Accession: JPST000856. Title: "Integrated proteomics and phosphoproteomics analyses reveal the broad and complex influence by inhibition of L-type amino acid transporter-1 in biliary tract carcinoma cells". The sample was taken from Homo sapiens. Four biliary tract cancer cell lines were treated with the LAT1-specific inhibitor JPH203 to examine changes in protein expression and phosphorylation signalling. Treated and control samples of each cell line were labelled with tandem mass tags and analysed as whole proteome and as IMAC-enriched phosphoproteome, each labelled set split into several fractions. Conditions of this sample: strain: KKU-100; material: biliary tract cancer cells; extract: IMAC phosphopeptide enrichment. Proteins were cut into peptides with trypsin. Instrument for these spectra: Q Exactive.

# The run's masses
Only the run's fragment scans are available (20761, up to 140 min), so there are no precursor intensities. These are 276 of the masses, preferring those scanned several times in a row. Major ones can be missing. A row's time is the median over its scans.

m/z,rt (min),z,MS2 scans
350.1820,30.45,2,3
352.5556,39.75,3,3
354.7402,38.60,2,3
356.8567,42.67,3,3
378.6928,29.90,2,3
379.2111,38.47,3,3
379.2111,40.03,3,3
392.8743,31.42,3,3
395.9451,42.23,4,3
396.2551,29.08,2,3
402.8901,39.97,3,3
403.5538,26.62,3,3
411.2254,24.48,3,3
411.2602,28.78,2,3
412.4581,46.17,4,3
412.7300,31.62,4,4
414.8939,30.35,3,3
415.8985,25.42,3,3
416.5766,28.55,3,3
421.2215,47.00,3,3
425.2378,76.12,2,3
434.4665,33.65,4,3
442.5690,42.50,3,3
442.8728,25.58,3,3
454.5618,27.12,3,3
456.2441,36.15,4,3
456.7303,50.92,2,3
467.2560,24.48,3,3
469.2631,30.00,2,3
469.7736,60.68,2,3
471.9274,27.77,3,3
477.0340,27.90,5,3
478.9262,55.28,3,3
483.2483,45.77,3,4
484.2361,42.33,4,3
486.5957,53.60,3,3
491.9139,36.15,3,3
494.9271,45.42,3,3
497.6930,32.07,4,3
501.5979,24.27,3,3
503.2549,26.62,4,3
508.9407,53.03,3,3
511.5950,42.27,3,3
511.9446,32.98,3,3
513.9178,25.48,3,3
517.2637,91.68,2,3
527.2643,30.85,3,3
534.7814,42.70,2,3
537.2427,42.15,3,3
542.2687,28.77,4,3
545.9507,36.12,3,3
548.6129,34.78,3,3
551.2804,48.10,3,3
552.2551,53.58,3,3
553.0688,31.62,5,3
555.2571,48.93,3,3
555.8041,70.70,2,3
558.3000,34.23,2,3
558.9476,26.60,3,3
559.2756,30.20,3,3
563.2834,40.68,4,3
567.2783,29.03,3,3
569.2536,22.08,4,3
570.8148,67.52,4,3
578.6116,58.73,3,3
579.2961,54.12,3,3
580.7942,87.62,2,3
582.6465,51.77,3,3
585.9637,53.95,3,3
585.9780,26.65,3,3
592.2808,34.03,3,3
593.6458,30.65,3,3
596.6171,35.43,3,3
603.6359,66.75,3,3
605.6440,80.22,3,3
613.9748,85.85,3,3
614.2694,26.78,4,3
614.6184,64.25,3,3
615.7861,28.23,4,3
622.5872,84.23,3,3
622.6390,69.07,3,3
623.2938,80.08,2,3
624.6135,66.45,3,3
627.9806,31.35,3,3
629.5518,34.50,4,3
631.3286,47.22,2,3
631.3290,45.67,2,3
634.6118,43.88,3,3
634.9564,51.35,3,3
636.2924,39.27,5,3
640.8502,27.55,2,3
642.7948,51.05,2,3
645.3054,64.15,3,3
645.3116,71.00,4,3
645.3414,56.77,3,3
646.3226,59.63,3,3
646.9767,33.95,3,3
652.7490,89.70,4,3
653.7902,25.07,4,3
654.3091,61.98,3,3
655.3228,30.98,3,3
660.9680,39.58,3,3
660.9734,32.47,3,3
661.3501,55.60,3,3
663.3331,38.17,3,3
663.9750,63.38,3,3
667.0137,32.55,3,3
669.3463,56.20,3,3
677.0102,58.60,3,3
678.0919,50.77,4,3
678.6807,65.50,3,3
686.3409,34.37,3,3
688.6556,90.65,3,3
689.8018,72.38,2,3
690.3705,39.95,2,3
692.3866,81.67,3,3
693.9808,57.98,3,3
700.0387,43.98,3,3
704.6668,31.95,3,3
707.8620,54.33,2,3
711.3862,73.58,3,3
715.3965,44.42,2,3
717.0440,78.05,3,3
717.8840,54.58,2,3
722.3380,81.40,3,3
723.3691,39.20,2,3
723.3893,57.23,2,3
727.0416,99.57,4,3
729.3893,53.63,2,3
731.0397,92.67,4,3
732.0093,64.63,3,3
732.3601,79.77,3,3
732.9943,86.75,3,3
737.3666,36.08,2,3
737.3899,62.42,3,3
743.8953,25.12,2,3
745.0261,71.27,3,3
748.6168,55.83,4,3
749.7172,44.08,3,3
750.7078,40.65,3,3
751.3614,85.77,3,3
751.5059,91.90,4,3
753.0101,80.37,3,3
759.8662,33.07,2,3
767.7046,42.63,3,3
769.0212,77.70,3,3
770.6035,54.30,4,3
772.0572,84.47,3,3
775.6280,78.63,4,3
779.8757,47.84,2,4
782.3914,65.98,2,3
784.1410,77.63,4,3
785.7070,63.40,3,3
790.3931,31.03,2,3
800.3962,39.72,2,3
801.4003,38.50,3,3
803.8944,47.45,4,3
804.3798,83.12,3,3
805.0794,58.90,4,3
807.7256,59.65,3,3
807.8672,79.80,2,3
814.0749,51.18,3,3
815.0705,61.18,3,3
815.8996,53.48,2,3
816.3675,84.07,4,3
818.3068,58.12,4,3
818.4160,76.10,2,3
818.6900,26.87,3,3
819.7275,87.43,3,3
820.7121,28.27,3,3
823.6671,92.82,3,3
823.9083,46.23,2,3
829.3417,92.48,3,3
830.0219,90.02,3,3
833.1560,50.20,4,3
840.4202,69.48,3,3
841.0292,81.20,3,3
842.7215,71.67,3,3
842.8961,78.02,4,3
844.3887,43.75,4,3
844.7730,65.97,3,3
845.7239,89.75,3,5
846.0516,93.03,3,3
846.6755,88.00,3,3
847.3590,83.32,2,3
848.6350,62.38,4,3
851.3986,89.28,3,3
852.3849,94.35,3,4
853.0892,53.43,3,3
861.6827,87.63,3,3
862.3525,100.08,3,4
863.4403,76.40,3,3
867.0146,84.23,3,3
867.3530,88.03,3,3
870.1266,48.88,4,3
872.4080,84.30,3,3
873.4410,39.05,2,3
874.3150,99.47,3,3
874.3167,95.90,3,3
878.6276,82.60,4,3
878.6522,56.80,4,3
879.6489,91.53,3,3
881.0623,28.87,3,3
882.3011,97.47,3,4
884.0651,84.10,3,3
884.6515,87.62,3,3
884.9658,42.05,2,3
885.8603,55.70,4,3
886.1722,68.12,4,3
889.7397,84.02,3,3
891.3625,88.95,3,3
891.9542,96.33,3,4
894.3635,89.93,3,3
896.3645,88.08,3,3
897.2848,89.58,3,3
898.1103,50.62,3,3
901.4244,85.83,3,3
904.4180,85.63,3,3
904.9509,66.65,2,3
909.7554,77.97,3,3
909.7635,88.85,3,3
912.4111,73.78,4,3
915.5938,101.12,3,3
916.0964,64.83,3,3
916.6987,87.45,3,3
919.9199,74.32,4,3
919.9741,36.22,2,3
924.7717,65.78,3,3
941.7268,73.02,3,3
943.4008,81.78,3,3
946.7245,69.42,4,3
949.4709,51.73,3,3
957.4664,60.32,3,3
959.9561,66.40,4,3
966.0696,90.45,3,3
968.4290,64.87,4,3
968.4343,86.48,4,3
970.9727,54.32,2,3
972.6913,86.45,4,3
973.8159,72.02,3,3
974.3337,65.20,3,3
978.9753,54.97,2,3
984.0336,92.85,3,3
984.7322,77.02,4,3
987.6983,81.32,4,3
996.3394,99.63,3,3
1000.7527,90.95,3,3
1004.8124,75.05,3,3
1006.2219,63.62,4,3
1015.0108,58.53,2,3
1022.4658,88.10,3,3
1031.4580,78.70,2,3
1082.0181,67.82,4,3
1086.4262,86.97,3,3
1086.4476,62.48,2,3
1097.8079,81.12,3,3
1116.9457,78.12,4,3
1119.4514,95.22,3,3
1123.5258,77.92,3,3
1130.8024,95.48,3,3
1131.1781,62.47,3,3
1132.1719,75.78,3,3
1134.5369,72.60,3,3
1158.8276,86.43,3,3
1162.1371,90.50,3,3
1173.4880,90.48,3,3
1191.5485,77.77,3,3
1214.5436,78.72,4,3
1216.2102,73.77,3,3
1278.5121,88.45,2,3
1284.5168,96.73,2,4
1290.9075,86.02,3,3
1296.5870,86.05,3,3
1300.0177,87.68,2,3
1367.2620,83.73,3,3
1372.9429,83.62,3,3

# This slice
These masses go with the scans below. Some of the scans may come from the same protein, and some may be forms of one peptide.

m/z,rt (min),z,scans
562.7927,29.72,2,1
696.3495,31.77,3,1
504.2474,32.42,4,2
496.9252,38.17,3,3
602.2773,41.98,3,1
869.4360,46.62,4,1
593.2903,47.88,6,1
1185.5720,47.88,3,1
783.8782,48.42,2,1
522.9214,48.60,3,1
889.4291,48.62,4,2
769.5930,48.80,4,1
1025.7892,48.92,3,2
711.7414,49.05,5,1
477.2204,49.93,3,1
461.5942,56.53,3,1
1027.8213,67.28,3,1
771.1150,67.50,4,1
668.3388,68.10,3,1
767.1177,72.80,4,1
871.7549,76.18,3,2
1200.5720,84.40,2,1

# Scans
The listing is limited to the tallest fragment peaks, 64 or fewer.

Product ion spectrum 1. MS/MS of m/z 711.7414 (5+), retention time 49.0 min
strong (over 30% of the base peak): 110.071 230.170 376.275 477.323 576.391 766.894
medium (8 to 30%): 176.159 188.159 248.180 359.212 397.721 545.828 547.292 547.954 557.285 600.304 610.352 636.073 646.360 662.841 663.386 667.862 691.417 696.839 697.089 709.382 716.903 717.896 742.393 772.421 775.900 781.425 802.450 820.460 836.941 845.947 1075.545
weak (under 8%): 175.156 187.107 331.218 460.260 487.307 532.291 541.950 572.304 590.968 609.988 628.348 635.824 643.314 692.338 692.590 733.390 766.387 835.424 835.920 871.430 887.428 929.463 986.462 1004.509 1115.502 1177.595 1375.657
Peptide: [TMT6plex]-ETSVSK[TMT6plex]EDT[Phospho]DHEEK[TMT6plex]AS[Phospho]NEDVTK[TMT6plex] (90%)
From: PC4 and SFRS1-interacting protein (PSIP1, O75475)
Peak identities: 230.17 (whole tag) | 477.32 (y2) | 766.89 (b10-H3PO4^2+) | 110.07 (imm. H) | 376.28 (y1) | 576.39 (y3) | 667.86 (b8^2+) | 547.29 (b3) | 691.42 (y4) | 709.38 (b9-H3PO4^2+) | 820.46 (y5) | 359.21 (b1) | 545.83 (b6^2+) | 610.35 (b7^2+) | 646.36 (b4) | 802.45 (y5-H2O) | 460.26 (b2) | 487.31 (internal-K[TMT6plex]E) | 835.92 (b11-H3PO4^2+ isotope) | 331.22 (a1) | 835.42 (b11-H3PO4^2+) | 187.11 (internal-SV) | 628.35 (b4-H2O) | 733.39 (b5)

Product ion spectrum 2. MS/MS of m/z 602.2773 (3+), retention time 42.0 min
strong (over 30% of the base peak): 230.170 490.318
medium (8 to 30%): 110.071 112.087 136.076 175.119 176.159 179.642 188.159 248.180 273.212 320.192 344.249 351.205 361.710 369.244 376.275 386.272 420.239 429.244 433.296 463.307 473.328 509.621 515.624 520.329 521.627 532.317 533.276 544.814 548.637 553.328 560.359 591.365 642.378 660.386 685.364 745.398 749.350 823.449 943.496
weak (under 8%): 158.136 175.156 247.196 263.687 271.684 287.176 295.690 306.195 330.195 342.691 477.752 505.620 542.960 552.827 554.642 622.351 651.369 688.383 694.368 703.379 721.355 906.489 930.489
Peptide: [TMT6plex]-RPSS[Phospho]M[Oxidation]YS[Phospho]TGGK[TMT6plex] (75%); else [TMT6plex]-RPS[Phospho]SM[Oxidation]YS[Phospho]TGGK[TMT6plex] (15%)
Positional isomers that this scan does not fully resolve.
From: Tripartite motif-containing protein 3 (TRIM3, O75382)
Peak identities (top candidate): 230.17 (whole tag) | 490.32 (y3) | 136.08 (imm. Y) | 320.19 (b4-H3PO4^2+) | 376.28 (y1) | 553.33 (b3-NH3) | 433.30 (y2) | 660.39 (y5-H3PO4) | 591.37 (y4) | 386.27 (b1) | 112.09 (imm. R-NH3) | 823.45 (y6-H3PO4)

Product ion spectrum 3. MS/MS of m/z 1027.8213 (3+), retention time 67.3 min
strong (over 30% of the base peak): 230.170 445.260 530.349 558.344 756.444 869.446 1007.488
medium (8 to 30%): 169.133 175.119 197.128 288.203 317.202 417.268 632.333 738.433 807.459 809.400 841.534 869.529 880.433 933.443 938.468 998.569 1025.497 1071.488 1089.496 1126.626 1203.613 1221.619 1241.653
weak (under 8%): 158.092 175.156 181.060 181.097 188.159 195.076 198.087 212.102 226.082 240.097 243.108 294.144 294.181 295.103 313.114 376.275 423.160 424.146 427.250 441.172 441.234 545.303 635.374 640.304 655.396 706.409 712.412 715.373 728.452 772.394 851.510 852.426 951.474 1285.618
Peptide: [TMT6plex]-SQLPTLEQDGGTQNPVSS[Phospho]PGM[Oxidation]SQELR (80%); else [TMT6plex]-SQLPTLEQDGGTQNPVS[Phospho]SPGM[Oxidation]SQELR (20%)
Positional isomers that this scan does not fully resolve.
From: Transcriptional coactivator YAP1 (YAP1, P46937)
Peak identities (top candidate): 558.34 (b3) | 445.26 (b2) | 869.45 (y8-CH4SO) | 756.44 (b5) | 530.35 (a3) | 230.17 (whole tag) | 998.57 (b7) | 869.53 (b6) | 169.13 (internal-PV-CO) | 175.12 (y1) | 288.20 (y2) | 933.44 (y8) | 632.33 (y5) | 738.43 (b5-H2O) | 317.20 (b1) | 1126.63 (b8) | 1241.65 (b9) | 417.27 (a2) | 197.13 (internal-PV) | 841.53 (a6) | 1089.50 (y10-H3PO4) | 655.40 (b4) | 545.30 (y4) | 212.10 (internal-NP) | 851.51 (b6-H2O) | 427.25 (b2-H2O) | 772.39 (y7-CH4SO) | 243.11 (internal-QN) | 158.09 (y1-NH3) | 715.37 (y6-CH4SO) | 441.23 (internal-PTLE) | 1285.62 (y12-H3PO4) | 728.45 (a5)

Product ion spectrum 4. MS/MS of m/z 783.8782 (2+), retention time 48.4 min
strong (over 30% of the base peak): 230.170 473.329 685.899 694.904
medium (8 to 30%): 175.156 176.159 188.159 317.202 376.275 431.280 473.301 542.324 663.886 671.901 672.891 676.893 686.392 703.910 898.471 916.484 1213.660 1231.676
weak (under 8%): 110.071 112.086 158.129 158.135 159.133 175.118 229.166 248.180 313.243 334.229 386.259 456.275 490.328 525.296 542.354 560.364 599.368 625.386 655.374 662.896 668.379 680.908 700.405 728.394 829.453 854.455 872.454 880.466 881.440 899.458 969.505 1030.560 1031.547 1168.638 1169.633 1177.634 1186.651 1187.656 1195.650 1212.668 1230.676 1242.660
Peptide: [TMT6plex]-SRS[Phospho]WTS[Phospho]PK[TMT6plex] (70%); else [TMT6plex]-SRSWT[Phospho]S[Phospho]PK[TMT6plex] (25%)
Positional isomers that this scan does not fully resolve.
From: Serine/arginine-rich splicing factor 10 (SRSF10, O75494)
Peak identities (top candidate): 230.17 (whole tag) | 473.33 (y2) | 376.28 (y1) | 542.32 (b3-H3PO4) | 473.30 (b2) | 317.20 (b1) | 542.35 (y3-H3PO4) | 456.28 (b2-NH3) | 728.39 (b4-H3PO4) | 829.45 (b5-H3PO4) | 112.09 (imm. R-NH3)

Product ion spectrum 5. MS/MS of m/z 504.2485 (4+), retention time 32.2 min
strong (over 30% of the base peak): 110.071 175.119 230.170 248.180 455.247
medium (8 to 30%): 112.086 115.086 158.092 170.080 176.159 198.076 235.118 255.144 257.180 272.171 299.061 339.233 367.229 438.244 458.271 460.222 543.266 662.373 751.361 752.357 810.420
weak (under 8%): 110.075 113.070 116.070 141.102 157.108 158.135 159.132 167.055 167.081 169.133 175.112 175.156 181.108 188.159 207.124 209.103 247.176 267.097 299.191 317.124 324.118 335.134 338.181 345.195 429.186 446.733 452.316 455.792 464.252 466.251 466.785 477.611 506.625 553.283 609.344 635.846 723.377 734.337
Peptide: unassigned

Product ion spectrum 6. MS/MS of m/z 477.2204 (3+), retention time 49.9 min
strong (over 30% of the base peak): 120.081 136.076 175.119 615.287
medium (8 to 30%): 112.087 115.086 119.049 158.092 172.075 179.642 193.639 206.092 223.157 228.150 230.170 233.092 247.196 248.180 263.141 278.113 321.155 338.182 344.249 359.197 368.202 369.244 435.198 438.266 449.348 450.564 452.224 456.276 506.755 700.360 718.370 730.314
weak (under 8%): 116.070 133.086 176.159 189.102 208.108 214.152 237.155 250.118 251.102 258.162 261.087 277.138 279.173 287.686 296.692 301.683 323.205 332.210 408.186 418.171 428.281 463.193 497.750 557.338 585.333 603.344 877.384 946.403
Peptide: [TMT6plex]-RS[Phospho]FDYNYR (98%)
From: Serine/arginine-rich splicing factor 10 (SRSF10, O75494)
Peak identities: 136.08 (imm. Y) | 615.29 (y4) | 120.08 (imm. F) | 175.12 (y1) | 193.64 (b1^2+) | 228.15 (b2-H3PO4^2+) | 230.17 (whole tag) | 359.20 (b4-H3PO4^2+) | 158.09 (y1-NH3) | 452.22 (y3) | 112.09 (imm. R-NH3) | 321.16 (y2-NH3) | 338.18 (y2) | 278.11 (internal-YN) | 730.31 (y5) | 435.20 (y3-NH3) | 408.19 (b4^2+) | 250.12 (internal-YN-CO) | 277.14 (b2^2+) | 877.38 (y6) | 497.75 (b6-H3PO4^2+) | 946.40 (y7-H3PO4) | 301.68 (b3-H3PO4^2+)

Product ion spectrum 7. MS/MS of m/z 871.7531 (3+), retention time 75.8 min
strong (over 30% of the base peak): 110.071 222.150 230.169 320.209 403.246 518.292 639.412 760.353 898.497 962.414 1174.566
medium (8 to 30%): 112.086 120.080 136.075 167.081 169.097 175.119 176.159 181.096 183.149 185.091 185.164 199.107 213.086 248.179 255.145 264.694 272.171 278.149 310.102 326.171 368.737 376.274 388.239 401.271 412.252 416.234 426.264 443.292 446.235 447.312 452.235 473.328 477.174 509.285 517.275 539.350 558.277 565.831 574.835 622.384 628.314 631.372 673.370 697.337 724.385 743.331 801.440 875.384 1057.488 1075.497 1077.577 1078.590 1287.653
Peptide: [TMT6plex]-GRLT[Phospho]PS[Phospho]PDIIVLSDNEASSPR (99%)
From: Transcriptional repressor p66-beta (GATAD2B, Q8WXI9)
Peak identities: 639.41 (b4-H3PO4) | 320.21 (b4-H3PO4^2+) | 230.17 (whole tag) | 760.35 (y7) | 962.41 (y9) | 222.15 (b2^2+) | 1174.57 (y11) | 1075.50 (y10) | 272.17 (y2) | 213.09 (internal-PD) | 175.12 (y1) | 452.24 (b6-H3PO4^2+) | 517.28 (y5) | 368.74 (b5-H3PO4^2+) | 1287.65 (y12) | 255.15 (y2-NH3) | 558.28 (b8-H3PO4^2+) | 875.38 (y8) | 167.08 (internal-SP-H2O) | 185.09 (internal-SP) | 426.26 (b2-NH3) | 326.17 (internal-PDI) | 112.09 (imm. R-NH3) | 443.29 (b2) | 539.35 (b3-NH3) | 1057.49 (y10-H2O) | 446.24 (y4) | 743.33 (y7-NH3)

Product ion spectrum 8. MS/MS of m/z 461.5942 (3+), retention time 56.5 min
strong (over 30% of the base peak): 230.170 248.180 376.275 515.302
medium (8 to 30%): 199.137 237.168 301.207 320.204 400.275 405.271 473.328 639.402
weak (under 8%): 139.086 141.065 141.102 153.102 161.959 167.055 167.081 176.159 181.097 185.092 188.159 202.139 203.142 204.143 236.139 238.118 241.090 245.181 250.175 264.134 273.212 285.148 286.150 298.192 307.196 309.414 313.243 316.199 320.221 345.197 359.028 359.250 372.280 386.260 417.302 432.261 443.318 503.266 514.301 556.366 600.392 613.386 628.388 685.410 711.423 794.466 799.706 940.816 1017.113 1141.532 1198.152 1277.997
Peptide: [TMT6plex]-AVDITT[Phospho]PK[TMT6plex] (75%); else [TMT6plex]-AVDIT[Phospho]TPK[TMT6plex] (20%)
Positional isomers that this scan does not fully resolve.
From: PC4 and SFRS1-interacting protein (PSIP1, O75475)
Peak identities (top candidate): 515.30 (b3) | 230.17 (whole tag) | 376.28 (y1) | 473.33 (y2) | 301.21 (b1) | 400.28 (b2) | 237.17 (y2^2+) | 372.28 (a2) | 556.37 (y3-H3PO4) | 628.39 (b4) | 273.21 (a1) | 600.39 (a4) | 711.42 (b5-H2O) | 359.25 (y1-NH3)

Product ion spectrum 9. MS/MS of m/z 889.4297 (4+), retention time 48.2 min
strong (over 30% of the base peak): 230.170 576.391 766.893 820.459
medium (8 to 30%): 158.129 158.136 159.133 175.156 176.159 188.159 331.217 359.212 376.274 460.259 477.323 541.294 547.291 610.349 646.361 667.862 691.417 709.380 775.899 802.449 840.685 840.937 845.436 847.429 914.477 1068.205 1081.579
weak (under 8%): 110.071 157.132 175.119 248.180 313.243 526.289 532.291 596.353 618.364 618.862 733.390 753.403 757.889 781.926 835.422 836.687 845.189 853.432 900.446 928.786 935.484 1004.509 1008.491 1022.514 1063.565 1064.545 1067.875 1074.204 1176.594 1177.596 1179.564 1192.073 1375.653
Same neutral mass as scan 1, in a different charge state. Recurring here: scan 1's b5, b7^2+, b8^2+, y1, y2, y3, y4 and y5.
Peptide: [TMT6plex]-ETSVSK[TMT6plex]EDT[Phospho]DHEEK[TMT6plex]AS[Phospho]NEDVTK[TMT6plex] (99%)
From: PC4 and SFRS1-interacting protein (PSIP1, O75475)
Peak identities: 230.17 (whole tag) | 820.46 (y5) | 576.39 (y3) | 766.89 (b10-H3PO4^2+) | 376.27 (y1) | 667.86 (b8^2+) | 359.21 (b1) | 477.32 (y2) | 691.42 (y4) | 547.29 (b3) | 331.22 (a1) | 646.36 (b4) | 709.38 (b9-H3PO4^2+) | 610.35 (b7^2+) | 460.26 (b2) | 802.45 (y5-H2O) | 110.07 (imm. H) | 835.42 (b11-H3PO4^2+) | 618.36 (a4) | 1192.07 (b14^2+) | 733.39 (b5) | 753.40 (internal-HEEK[TMT6plex])

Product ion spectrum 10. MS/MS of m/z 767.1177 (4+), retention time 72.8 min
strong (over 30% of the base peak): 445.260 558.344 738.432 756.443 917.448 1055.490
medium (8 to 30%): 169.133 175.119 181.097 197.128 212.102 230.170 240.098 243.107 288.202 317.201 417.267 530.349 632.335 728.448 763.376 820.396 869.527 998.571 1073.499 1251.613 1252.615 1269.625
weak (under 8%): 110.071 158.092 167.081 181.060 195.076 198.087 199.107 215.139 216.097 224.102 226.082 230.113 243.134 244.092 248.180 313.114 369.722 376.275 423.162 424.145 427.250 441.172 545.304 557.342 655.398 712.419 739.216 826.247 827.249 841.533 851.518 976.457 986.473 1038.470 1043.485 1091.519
Peptide: [TMT6plex]-SQLPTLEQDGGTQNPVSS[Phospho]PGMSQELR (95%)
From: Transcriptional coactivator YAP1 (YAP1, P46937)
Peak identities: 558.34 (b3) | 445.26 (b2) | 756.44 (b5) | 917.45 (y8) | 738.43 (b5-H2O) | 530.35 (a3) | 1073.50 (y10-H3PO4) | 230.17 (whole tag) | 869.53 (b6) | 169.13 (internal-PV-CO) | 632.34 (y5) | 998.57 (b7) | 175.12 (y1) | 288.20 (y2) | 317.20 (b1) | 820.40 (y7) | 181.10 (internal-PT-H2O) | 763.38 (y6) | 212.10 (internal-NP) | 417.27 (a2) | 243.11 (internal-QN) | 1269.63 (y12-H3PO4) | 728.45 (a5) | 197.13 (internal-PV) | 841.53 (a6) | 986.47 (y9-H3PO4) | 243.13 (internal-LE) | 216.10 (internal-SQ) | 545.30 (y4) | 198.09 (internal-SQ-H2O) | 427.25 (b2-H2O) | 230.11 (internal-TQ) | 215.14 (internal-TL) | 199.11 (internal-PT) | 158.09 (y1-NH3) | 851.52 (b6-H2O) | 655.40 (b4) | 244.09 (internal-QD)

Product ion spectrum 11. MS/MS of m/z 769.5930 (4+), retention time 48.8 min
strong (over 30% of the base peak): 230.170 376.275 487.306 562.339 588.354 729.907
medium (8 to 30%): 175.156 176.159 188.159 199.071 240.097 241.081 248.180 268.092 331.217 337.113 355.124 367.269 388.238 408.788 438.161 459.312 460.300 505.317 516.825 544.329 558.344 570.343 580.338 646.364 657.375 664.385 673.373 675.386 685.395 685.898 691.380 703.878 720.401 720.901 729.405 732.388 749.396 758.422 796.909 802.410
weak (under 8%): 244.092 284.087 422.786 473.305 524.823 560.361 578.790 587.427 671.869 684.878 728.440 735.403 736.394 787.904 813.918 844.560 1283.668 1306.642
Peptide: [TMT6plex]-TGVTSTS[Phospho]DS[Phospho]EEEGDDQEGEK[TMT6plex]K[TMT6plex] (35%); else [TMT6plex]-TGVTST[Phospho]SDS[Phospho]EEEGDDQEGEK[TMT6plex]K[TMT6plex] (30%); else [TMT6plex]-TGVTST[Phospho]S[Phospho]DSEEEGDDQEGEK[TMT6plex]K[TMT6plex] (25%)
Positional isomers that this scan does not fully resolve.
From: PC4 and SFRS1-interacting protein (PSIP1, O75475)
Peak identities (top candidate): 230.17 (whole tag) | 376.28 (y1) | 487.31 (b3) | 588.35 (b4) | 675.39 (b5) | 732.39 (y9^2+) | 459.31 (a3) | 388.24 (b2) | 646.36 (y7^2+) | 460.30 (y4^2+) | 758.42 (b6-H2O) | 544.33 (internal-GEK[TMT6plex]) | 570.34 (b4-H2O) | 796.91 (y10^2+) | 367.27 (y2^2+) | 657.38 (b5-H2O) | 331.22 (b1) | 703.88 (y8^2+) | 673.37 (internal-EGEK[TMT6plex]) | 580.34 (y6-NH3^2+) | 787.90 (y10-H2O^2+) | 844.56 (y3-H2O) | 524.82 (y5^2+) | 560.36 (a4) | 422.79 (y3-H2O^2+)

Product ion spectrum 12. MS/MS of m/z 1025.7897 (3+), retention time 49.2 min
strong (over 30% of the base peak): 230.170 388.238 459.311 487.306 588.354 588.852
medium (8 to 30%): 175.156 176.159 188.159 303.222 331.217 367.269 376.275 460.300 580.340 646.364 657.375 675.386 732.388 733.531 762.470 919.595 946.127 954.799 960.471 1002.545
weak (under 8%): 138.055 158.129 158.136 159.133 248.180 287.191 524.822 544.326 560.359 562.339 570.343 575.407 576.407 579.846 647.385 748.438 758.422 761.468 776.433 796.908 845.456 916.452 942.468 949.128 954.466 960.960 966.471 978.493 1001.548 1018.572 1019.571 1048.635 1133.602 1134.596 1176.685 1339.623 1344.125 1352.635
Peptide: [TMT6plex]-TGVTSTS[Phospho]DS[Phospho]EEEGDDQEGEK[TMT6plex]K[TMT6plex] (95%)
From: PC4 and SFRS1-interacting protein (PSIP1, O75475)
Peak identities: 230.17 (whole tag) | 487.31 (b3) | 388.24 (b2) | 459.31 (a3) | 588.85 (y6^2+) | 588.35 (b4) | 376.28 (y1) | 646.36 (y7^2+) | 460.30 (y4^2+) | 675.39 (b5) | 331.22 (b1) | 919.60 (y4) | 580.34 (y6-NH3^2+) | 367.27 (y2^2+) | 303.22 (a1) | 733.53 (y2) | 732.39 (y9^2+) | 657.38 (b5-H2O) | 544.33 (internal-GEK[TMT6plex]) | 1048.64 (y5) | 758.42 (b6-H2O) | 776.43 (b6) | 524.82 (y5^2+) | 579.85 (y6-H2O^2+) | 845.46 (b7-H3PO4) | 570.34 (b4-H2O) | 560.36 (a4) | 1176.69 (y6) | 748.44 (a6) | 796.91 (y10^2+)

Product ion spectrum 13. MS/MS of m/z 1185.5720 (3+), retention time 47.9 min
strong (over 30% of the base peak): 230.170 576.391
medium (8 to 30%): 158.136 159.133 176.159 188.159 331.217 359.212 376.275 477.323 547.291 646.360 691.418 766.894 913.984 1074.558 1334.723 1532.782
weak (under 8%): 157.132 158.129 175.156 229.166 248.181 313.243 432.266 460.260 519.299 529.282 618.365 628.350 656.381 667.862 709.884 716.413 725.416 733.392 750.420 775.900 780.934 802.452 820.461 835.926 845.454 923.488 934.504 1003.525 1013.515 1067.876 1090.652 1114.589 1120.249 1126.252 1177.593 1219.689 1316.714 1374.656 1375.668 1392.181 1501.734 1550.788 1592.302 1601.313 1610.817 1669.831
The same neutral mass as scan 9, at another charge and at about the same time. Shared peaks include scan 9's b4, b5, b8^2+, y1, y2, y3, y4 and y5.
Peptide: [TMT6plex]-ETSVSK[TMT6plex]EDT[Phospho]DHEEK[TMT6plex]AS[Phospho]NEDVTK[TMT6plex] (99%)
From: PC4 and SFRS1-interacting protein (PSIP1, O75475)
Peak identities: 230.17 (whole tag) | 576.39 (y3) | 376.28 (y1) | 477.32 (y2) | 359.21 (b1) | 547.29 (b3) | 1074.56 (y8-H3PO4) | 766.89 (b10-H3PO4^2+) | 691.42 (y4) | 1334.72 (b8) | 646.36 (b4) | 331.22 (a1) | 913.98 (y12-H3PO4^2+) | 1532.78 (b10-H3PO4) | 460.26 (b2) | 667.86 (b8^2+) | 1003.53 (y7-H3PO4) | 934.50 (y6) | 618.37 (a4) | 733.39 (b5) | 1669.83 (b11-H3PO4) | 820.46 (y5) | 529.28 (b3-H2O) | 716.41 (y9-H3PO4^2+) | 628.35 (b4-H2O) | 780.93 (y10-H3PO4^2+) | 432.27 (a2) | 1219.69 (b7) | 802.45 (y5-H2O) | 1316.71 (b8-H2O) | 1090.65 (b6) | 519.30 (a3) | 845.45 (y11-H3PO4^2+)

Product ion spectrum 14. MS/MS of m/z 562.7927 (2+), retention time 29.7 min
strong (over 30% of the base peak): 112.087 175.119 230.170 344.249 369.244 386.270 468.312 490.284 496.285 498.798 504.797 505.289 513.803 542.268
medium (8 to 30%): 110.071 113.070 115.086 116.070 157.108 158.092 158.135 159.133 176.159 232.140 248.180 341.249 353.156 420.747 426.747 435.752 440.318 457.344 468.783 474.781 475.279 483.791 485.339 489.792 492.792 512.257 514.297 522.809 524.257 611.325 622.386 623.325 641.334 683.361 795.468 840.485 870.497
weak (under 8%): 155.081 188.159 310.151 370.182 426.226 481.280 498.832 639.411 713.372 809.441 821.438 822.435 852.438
Peptide: [TMT6plex]-RVPGSS[Phospho]GR (75%); else [TMT6plex]-RVPGS[Phospho]SGR (20%)
Positional isomers that this scan does not fully resolve.
From: Serine/threonine-protein kinase OSR1 (OXSR1, O95747)
Peak identities (top candidate): 513.80 (prec-H3PO4^2+) | 175.12 (y1) | 386.27 (b1) | 468.31 (b2-NH3) | 230.17 (whole tag) | 112.09 (imm. R-NH3) | 542.27 (y6-H3PO4) | 622.39 (b4-NH3) | 641.33 (y7-H3PO4) | 158.09 (y1-NH3) | 232.14 (y2) | 426.75 (b7-H3PO4^2+) | 457.34 (a2) | 157.11 (y1-H2O) | 485.34 (b2) | 795.47 (b6-H3PO4) | 639.41 (b4)

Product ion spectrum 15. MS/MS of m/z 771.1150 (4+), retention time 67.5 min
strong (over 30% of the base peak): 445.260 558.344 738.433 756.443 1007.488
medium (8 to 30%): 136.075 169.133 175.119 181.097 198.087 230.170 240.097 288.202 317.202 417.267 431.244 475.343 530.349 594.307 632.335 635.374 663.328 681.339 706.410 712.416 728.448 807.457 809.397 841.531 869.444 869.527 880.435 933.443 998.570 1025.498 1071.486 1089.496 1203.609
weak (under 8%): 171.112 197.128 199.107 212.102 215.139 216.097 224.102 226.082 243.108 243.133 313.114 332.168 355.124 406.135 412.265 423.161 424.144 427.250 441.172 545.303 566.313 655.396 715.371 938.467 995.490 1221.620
Against scan 10, the neutral mass is about 15.99 Da heavier. Shared peaks include scan 10's b4, b5, b6, b7, y1, y2, y4 and y5. Shifted by that mass: that scan's y8 to 933.44.
Peptide: [TMT6plex]-SQLPTLEQDGGTQNPVSS[Phospho]PGM[Oxidation]SQELR (80%); else [TMT6plex]-SQLPTLEQDGGTQNPVS[Phospho]SPGM[Oxidation]SQELR (20%)
Positional isomers that this scan does not fully resolve.
From: Transcriptional coactivator YAP1 (YAP1, P46937)
Peak identities (top candidate): 558.34 (b3) | 445.26 (b2) | 756.44 (b5) | 738.43 (b5-H2O) | 530.35 (a3) | 869.44 (y8-CH4SO) | 230.17 (whole tag) | 169.13 (internal-PV-CO) | 632.34 (y5) | 869.53 (b6) | 288.20 (y2) | 175.12 (y1) | 933.44 (y8) | 998.57 (b7) | 181.10 (internal-PT-H2O) | 317.20 (b1) | 728.45 (a5) | 1089.50 (y10-H3PO4) | 841.53 (a6) | 198.09 (internal-SQ-H2O) | 417.27 (a2) | 197.13 (internal-PV) | 216.10 (internal-SQ) | 212.10 (internal-NP) | 545.30 (y4) | 243.11 (internal-QN) | 427.25 (b2-H2O) | 243.13 (internal-LE) | 715.37 (y6-CH4SO) | 199.11 (internal-PT) | 215.14 (internal-TL) | 171.11 (internal-PT-CO) | 655.40 (b4)

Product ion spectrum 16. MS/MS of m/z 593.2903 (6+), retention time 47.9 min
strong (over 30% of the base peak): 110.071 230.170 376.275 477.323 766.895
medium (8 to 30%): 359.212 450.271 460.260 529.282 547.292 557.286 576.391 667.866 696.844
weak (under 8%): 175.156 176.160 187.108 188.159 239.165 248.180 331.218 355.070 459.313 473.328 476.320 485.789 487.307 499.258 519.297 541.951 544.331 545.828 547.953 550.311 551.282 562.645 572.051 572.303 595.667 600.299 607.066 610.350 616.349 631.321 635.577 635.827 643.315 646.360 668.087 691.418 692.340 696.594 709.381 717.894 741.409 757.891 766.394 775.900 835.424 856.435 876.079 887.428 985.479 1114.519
Same neutral mass as scan 13, at another charge and at about the same time. Shared peaks include that scan's b2, b3, b4, b8^2+, y1, y2, y3 and y4.
Peptide: [TMT6plex]-ETSVSK[TMT6plex]EDT[Phospho]DHEEK[TMT6plex]AS[Phospho]NEDVTK[TMT6plex] (99%)
From: PC4 and SFRS1-interacting protein (PSIP1, O75475)
Peak identities: 477.32 (y2) | 376.28 (y1) | 230.17 (whole tag) | 766.90 (b10-H3PO4^2+) | 110.07 (imm. H) | 547.29 (b3) | 667.87 (b8^2+) | 576.39 (y3) | 359.21 (b1) | 460.26 (b2) | 529.28 (b3-H2O) | 545.83 (b6^2+) | 610.35 (b7^2+) | 646.36 (b4) | 187.11 (internal-SV) | 487.31 (internal-K[TMT6plex]E) | 709.38 (b9-H3PO4^2+) | 691.42 (y4) | 519.30 (a3) | 239.17 (y2^2+) | 331.22 (a1) | 616.35 (internal-EEK[TMT6plex]) | 835.42 (b11-H3PO4^2+) | 459.31 (y2-H2O)

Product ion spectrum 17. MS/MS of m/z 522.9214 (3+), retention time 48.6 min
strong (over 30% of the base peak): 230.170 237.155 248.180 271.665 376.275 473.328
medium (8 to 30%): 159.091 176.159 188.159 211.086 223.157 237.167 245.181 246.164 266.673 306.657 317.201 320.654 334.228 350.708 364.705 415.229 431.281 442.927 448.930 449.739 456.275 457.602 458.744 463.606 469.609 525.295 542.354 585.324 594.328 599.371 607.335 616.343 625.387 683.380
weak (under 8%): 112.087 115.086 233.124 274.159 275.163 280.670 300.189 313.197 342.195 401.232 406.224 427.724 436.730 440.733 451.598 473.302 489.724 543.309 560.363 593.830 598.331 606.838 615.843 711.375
Peptide: [TMT6plex]-SRS[Phospho]WTS[Phospho]PK[TMT6plex] (90%); else [TMT6plex]-SRS[Phospho]WT[Phospho]SPK[TMT6plex] (5%)
Positional isomers that this scan does not fully resolve.
From: Serine/arginine-rich splicing factor 10 (SRSF10, O75494)
Peak identities (top candidate): 230.17 (whole tag) | 473.33 (y2) | 376.28 (y1) | 271.67 (b3-H3PO4^2+) | 237.16 (b2^2+) | 159.09 (imm. W) | 542.35 (y3-H3PO4) | 456.28 (b2-NH3) | 317.20 (b1) | 320.65 (b3^2+) | 237.17 (y2^2+) | 364.71 (b4-H3PO4^2+) | 415.23 (b5-H3PO4^2+) | 473.30 (b2) | 112.09 (imm. R-NH3)

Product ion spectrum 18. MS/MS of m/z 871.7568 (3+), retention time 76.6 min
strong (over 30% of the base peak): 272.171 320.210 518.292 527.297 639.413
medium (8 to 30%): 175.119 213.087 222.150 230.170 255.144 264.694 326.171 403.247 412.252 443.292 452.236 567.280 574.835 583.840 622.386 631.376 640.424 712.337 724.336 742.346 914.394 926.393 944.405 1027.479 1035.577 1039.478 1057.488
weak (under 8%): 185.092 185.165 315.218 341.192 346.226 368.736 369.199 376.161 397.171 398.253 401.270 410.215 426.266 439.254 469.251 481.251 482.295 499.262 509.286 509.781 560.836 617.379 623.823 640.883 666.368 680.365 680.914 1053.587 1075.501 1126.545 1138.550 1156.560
The same precursor as scan 7. A modification may sit on another residue here, which would move the fragments between the two sites. The peaks in common include scan 7's b2, b2^2+, y1 and y2.
Peptide: [TMT6plex]-GRLT[Phospho]PSPDIIVLSDNEASS[Phospho]PR (95%)
From: Transcriptional repressor p66-beta (GATAD2B, Q8WXI9)
Peak identities: 320.21 (b4-H3PO4^2+) | 272.17 (y2) | 639.41 (b4-H3PO4) | 518.29 (b8-H3PO4^2+) | 222.15 (b2^2+) | 567.28 (b8^2+) | 175.12 (y1) | 213.09 (internal-PD) | 631.38 (b10-H3PO4^2+) | 452.24 (b6-H2O^2+) | 944.41 (y9-H3PO4) | 574.84 (b9-H3PO4^2+) | 326.17 (internal-PDI) | 1035.58 (b8-H3PO4) | 742.35 (y7-H3PO4) | 412.25 (b6-H3PO4^2+) | 1057.49 (y10-H3PO4) | 230.17 (whole tag) | 443.29 (b2) | 255.14 (y2-NH3) | 368.74 (b5-H3PO4^2+) | 623.82 (b9^2+) | 185.09 (internal-PS) | 397.17 (internal-PSPD) | 499.26 (y5-H3PO4) | 680.37 (b10^2+) | 1156.56 (y11-H3PO4) | 426.27 (b2-NH3) | 369.20 (b4^2+) | 341.19 (y3-H3PO4) | 680.91 (b11-H3PO4^2+) | 439.25 (internal-PDII)

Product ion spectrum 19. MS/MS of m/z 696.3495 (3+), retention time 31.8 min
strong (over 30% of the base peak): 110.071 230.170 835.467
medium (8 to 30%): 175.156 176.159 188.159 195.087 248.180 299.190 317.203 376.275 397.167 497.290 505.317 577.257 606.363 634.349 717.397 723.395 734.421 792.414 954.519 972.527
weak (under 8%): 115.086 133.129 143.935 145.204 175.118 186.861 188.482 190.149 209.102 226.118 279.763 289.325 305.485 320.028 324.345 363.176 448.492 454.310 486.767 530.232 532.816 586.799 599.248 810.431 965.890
Peptide: [TMT6plex]-S[Phospho]PTHASPQHTQTEK[TMT6plex] (85%); else [TMT6plex]-SPTHAS[Phospho]PQHTQTEK[TMT6plex] (10%)
Positional isomers that this scan does not fully resolve.
From: Bridge-like lipid transfer protein family member 3B (BLTP3B, A0JNW5)
Peak identities (top candidate): 110.07 (imm. H) | 230.17 (whole tag) | 835.47 (y5) | 734.42 (y4) | 376.28 (y1) | 606.36 (y3) | 397.17 (b1) | 505.32 (y2) | 634.35 (b4-H3PO4) | 497.29 (b3-H3PO4) | 972.53 (y6) | 792.41 (b6-H3PO4) | 717.40 (y4-NH3) | 577.26 (b3-H2O) | 954.52 (y6-H2O) | 209.10 (internal-HA) | 363.18 (internal-PQH) | 486.77 (y6^2+) | 226.12 (internal-PQ)

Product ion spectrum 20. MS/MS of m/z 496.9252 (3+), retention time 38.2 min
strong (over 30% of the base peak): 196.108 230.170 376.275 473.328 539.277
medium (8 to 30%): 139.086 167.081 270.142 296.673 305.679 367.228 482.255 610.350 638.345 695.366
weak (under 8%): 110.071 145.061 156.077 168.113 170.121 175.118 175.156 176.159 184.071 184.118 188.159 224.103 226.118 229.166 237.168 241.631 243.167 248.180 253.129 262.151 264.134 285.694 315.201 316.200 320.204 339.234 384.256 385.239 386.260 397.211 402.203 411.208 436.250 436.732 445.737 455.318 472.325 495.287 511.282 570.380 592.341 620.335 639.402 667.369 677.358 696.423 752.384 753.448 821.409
Peptide: [TMT6plex]-DHNVGS[Phospho]PPK[TMT6plex] (95%); else [TMT6plex]-HDNVGS[Phospho]PPK[TMT6plex] (5%)
The order of two neighbouring residues is in doubt.
From: Bridge-like lipid transfer protein family member 3B (BLTP3B, A0JNW5)
Peak identities (top candidate): 473.33 (y2) | 230.17 (whole tag) | 376.28 (y1) | 482.26 (b2) | 695.37 (b4) | 570.38 (y3) | 285.69 (y3^2+) | 237.17 (y2^2+) | 411.21 (b6-H3PO4^2+) | 821.41 (b6-H3PO4) | 241.63 (b2^2+) | 320.20 (y4-H3PO4^2+) | 639.40 (y4-H3PO4) | 696.42 (y5-H3PO4) | 110.07 (imm. H) | 667.37 (a4) | 677.36 (b4-H2O) | 752.38 (b5) | 455.32 (y2-H2O)

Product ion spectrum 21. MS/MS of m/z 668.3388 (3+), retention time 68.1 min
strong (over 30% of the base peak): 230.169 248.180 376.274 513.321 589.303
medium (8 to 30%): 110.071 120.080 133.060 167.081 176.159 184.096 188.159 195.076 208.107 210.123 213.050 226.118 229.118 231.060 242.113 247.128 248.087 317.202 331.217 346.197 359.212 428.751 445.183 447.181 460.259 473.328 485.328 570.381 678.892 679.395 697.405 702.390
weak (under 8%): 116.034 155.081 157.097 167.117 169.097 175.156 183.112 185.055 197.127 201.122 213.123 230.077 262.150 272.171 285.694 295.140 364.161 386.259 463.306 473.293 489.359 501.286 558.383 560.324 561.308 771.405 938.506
Peptide: [TMT6plex]-ETEIS[Phospho]LK[TMT6plex]DSTLDN (85%); else [TMT6plex]-ETEISLK[TMT6plex]DST[Phospho]LDN (10%)
Positional isomers that this scan does not fully resolve.
From: PC4 and SFRS1-interacting protein (PSIP1, O75475)
Peak identities (top candidate): 230.17 (whole tag) | 589.30 (b3) | 133.06 (y1) | 679.40 (b8-H3PO4^2+ isotope) | 231.06 (y2-NH3) | 460.26 (b2) | 331.22 (a1) | 248.09 (y2) | 359.21 (b1) | 678.89 (b8-H3PO4^2+) | 702.39 (b4) | 230.08 (y2-H2O) | 116.03 (y1-NH3) | 561.31 (a3)

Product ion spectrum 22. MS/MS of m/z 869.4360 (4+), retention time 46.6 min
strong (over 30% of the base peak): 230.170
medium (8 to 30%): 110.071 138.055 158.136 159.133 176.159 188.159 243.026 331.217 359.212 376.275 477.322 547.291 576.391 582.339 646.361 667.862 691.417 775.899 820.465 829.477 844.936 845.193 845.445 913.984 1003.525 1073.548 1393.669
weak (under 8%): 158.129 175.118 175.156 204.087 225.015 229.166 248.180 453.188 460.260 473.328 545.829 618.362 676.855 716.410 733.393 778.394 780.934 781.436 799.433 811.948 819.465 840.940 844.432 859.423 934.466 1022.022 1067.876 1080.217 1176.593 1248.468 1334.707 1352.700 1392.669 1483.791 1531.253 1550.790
Compared with scan 1, the neutral mass is about 79.96 Da lighter. Recurring here: scan 1's b5, b6^2+, b8^2+, y1, y2, y3, y4 and y5.
Peptide: [TMT6plex]-ETSVSK[TMT6plex]EDTDHEEK[TMT6plex]AS[Phospho]NEDVTK[TMT6plex] (99%)
From: PC4 and SFRS1-interacting protein (PSIP1, O75475)
Peak identities: 230.17 (whole tag) | 667.86 (b8^2+) | 576.39 (y3) | 376.28 (y1) | 775.90 (b10^2+) | 820.47 (y5) | 477.32 (y2) | 845.19 (prec-H3PO4^4+ isotope) | 845.45 (prec-H3PO4^4+ 2nd isotope) | 359.21 (b1) | 331.22 (a1) | 913.98 (y12-H3PO4^2+) | 110.07 (imm. H) | 844.94 (prec-H3PO4^4+) | 547.29 (b3) | 691.42 (y4) | 1003.53 (y7-H3PO4) | 646.36 (b4) | 618.36 (a4) | 1392.67 (b18^2+) | 733.39 (b5) | 781.44 (y10-H3PO4^2+ isotope) | 780.93 (y10-H3PO4^2+) | 1550.79 (b10) | 844.43 (b11^2+) | 460.26 (b2) | 545.83 (b6^2+) | 1334.71 (b8) | 716.41 (y9-H3PO4^2+) | 1022.02 (y14-H3PO4^2+)

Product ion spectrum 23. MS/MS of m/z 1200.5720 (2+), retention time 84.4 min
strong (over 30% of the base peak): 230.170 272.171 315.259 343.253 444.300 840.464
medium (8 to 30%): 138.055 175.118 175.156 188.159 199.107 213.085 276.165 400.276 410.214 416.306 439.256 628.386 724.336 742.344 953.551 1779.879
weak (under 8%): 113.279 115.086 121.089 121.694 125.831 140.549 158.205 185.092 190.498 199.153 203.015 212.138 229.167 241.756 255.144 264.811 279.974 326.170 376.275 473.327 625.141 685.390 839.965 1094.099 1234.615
Peptide: [TMT6plex]-LTPSPDIIVLS[Phospho]DNEASS[Phospho]PR (85%); else [TMT6plex]-LTPSPDIIVLS[Phospho]DNEAS[Phospho]SPR (5%)
Positional isomers that this scan does not fully resolve.
From: Transcriptional repressor p66-beta (GATAD2B, Q8WXI9)
Peak identities (top candidate): 230.17 (whole tag) | 272.17 (y2) | 444.30 (b2) | 343.25 (b1) | 315.26 (a1) | 840.46 (b6) | 175.12 (y1) | 416.31 (a2) | 628.39 (b4) | 953.55 (b7) | 742.34 (y7-H3PO4) | 439.26 (internal-PDII) | 213.09 (internal-PD) | 199.11 (internal-TP) | 185.09 (internal-PS) | 255.14 (y2-NH3) | 326.17 (internal-PDI)

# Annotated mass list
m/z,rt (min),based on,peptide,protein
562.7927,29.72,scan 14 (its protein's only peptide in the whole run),[TMT6plex]-RVPGSS[Phospho]GR (site uncertain),OXSR1 (rests on one peptide)
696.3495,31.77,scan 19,[TMT6plex]-S[Phospho]PTHASPQHTQTEK[TMT6plex] (site uncertain),BLTP3B
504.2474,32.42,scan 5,unknown,-
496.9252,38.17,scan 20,[TMT6plex]-DHNVGS[Phospho]PPK[TMT6plex],BLTP3B
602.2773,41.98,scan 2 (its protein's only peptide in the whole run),[TMT6plex]-RPSS[Phospho]M[Oxidation]YS[Phospho]TGGK[TMT6plex] (site uncertain),TRIM3 (rests on one peptide)
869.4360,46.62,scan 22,[TMT6plex]-ETSVSK[TMT6plex]EDTDHEEK[TMT6plex]AS[Phospho]NEDVTK[TMT6plex],PSIP1
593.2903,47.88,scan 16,[TMT6plex]-ETSVSK[TMT6plex]EDT[Phospho]DHEEK[TMT6plex]AS[Phospho]NEDVTK[TMT6plex],PSIP1
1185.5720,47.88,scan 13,[TMT6plex]-ETSVSK[TMT6plex]EDT[Phospho]DHEEK[TMT6plex]AS[Phospho]NEDVTK[TMT6plex],PSIP1
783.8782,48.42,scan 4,[TMT6plex]-SRS[Phospho]WTS[Phospho]PK[TMT6plex] (site uncertain),SRSF10
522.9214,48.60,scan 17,[TMT6plex]-SRS[Phospho]WTS[Phospho]PK[TMT6plex] (site uncertain),SRSF10
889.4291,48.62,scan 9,[TMT6plex]-ETSVSK[TMT6plex]EDT[Phospho]DHEEK[TMT6plex]AS[Phospho]NEDVTK[TMT6plex],PSIP1
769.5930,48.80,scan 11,[TMT6plex]-TGVTSTS[Phospho]DS[Phospho]EEEGDDQEGEK[TMT6plex]K[TMT6plex] (site uncertain),PSIP1
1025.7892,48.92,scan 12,[TMT6plex]-TGVTSTS[Phospho]DS[Phospho]EEEGDDQEGEK[TMT6plex]K[TMT6plex],PSIP1
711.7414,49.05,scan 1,[TMT6plex]-ETSVSK[TMT6plex]EDT[Phospho]DHEEK[TMT6plex]AS[Phospho]NEDVTK[TMT6plex],PSIP1
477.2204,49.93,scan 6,[TMT6plex]-RS[Phospho]FDYNYR,SRSF10
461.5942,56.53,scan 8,[TMT6plex]-AVDITT[Phospho]PK[TMT6plex] (site uncertain),PSIP1
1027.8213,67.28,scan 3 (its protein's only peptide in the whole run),[TMT6plex]-SQLPTLEQDGGTQNPVSS[Phospho]PGM[Oxidation]SQELR (site uncertain),YAP1 (rests on one peptide)
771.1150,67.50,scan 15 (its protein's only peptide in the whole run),[TMT6plex]-SQLPTLEQDGGTQNPVSS[Phospho]PGM[Oxidation]SQELR (site uncertain),YAP1 (rests on one peptide)
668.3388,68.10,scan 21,[TMT6plex]-ETEIS[Phospho]LK[TMT6plex]DSTLDN (site uncertain),PSIP1
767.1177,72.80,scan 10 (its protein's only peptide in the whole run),[TMT6plex]-SQLPTLEQDGGTQNPVSS[Phospho]PGMSQELR,YAP1 (rests on one peptide)
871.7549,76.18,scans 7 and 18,[TMT6plex]-GRLT[Phospho]PS[Phospho]PDIIVLSDNEASSPR,GATAD2B
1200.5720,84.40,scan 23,[TMT6plex]-LTPSPDIIVLS[Phospho]DNEASS[Phospho]PR (site uncertain),GATAD2B

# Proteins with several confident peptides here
- Scans 1, 8, 9, 11, 12, 13, 16, 21 and 22: 4 peptides of PC4 and SFRS1-interacting protein (PSIP1, O75475). These scans cover residues 114-143, 267-287 and 518-530 of its 530 residues.
- Scans 4, 6 and 17: 2 peptides of Serine/arginine-rich splicing factor 10 (SRSF10, O75494). These scans cover residues 132-139 and 251-258 of its 262 residues.
- Scans 7, 18 and 23: 2 peptides of Transcriptional repressor p66-beta (GATAD2B, Q8WXI9). These scans cover residues 117-137 of its 593 residues.
- Scans 19 and 20: 2 peptides of Bridge-like lipid transfer protein family member 3B (BLTP3B, A0JNW5). These scans cover residues 409-431 of its 1464 residues.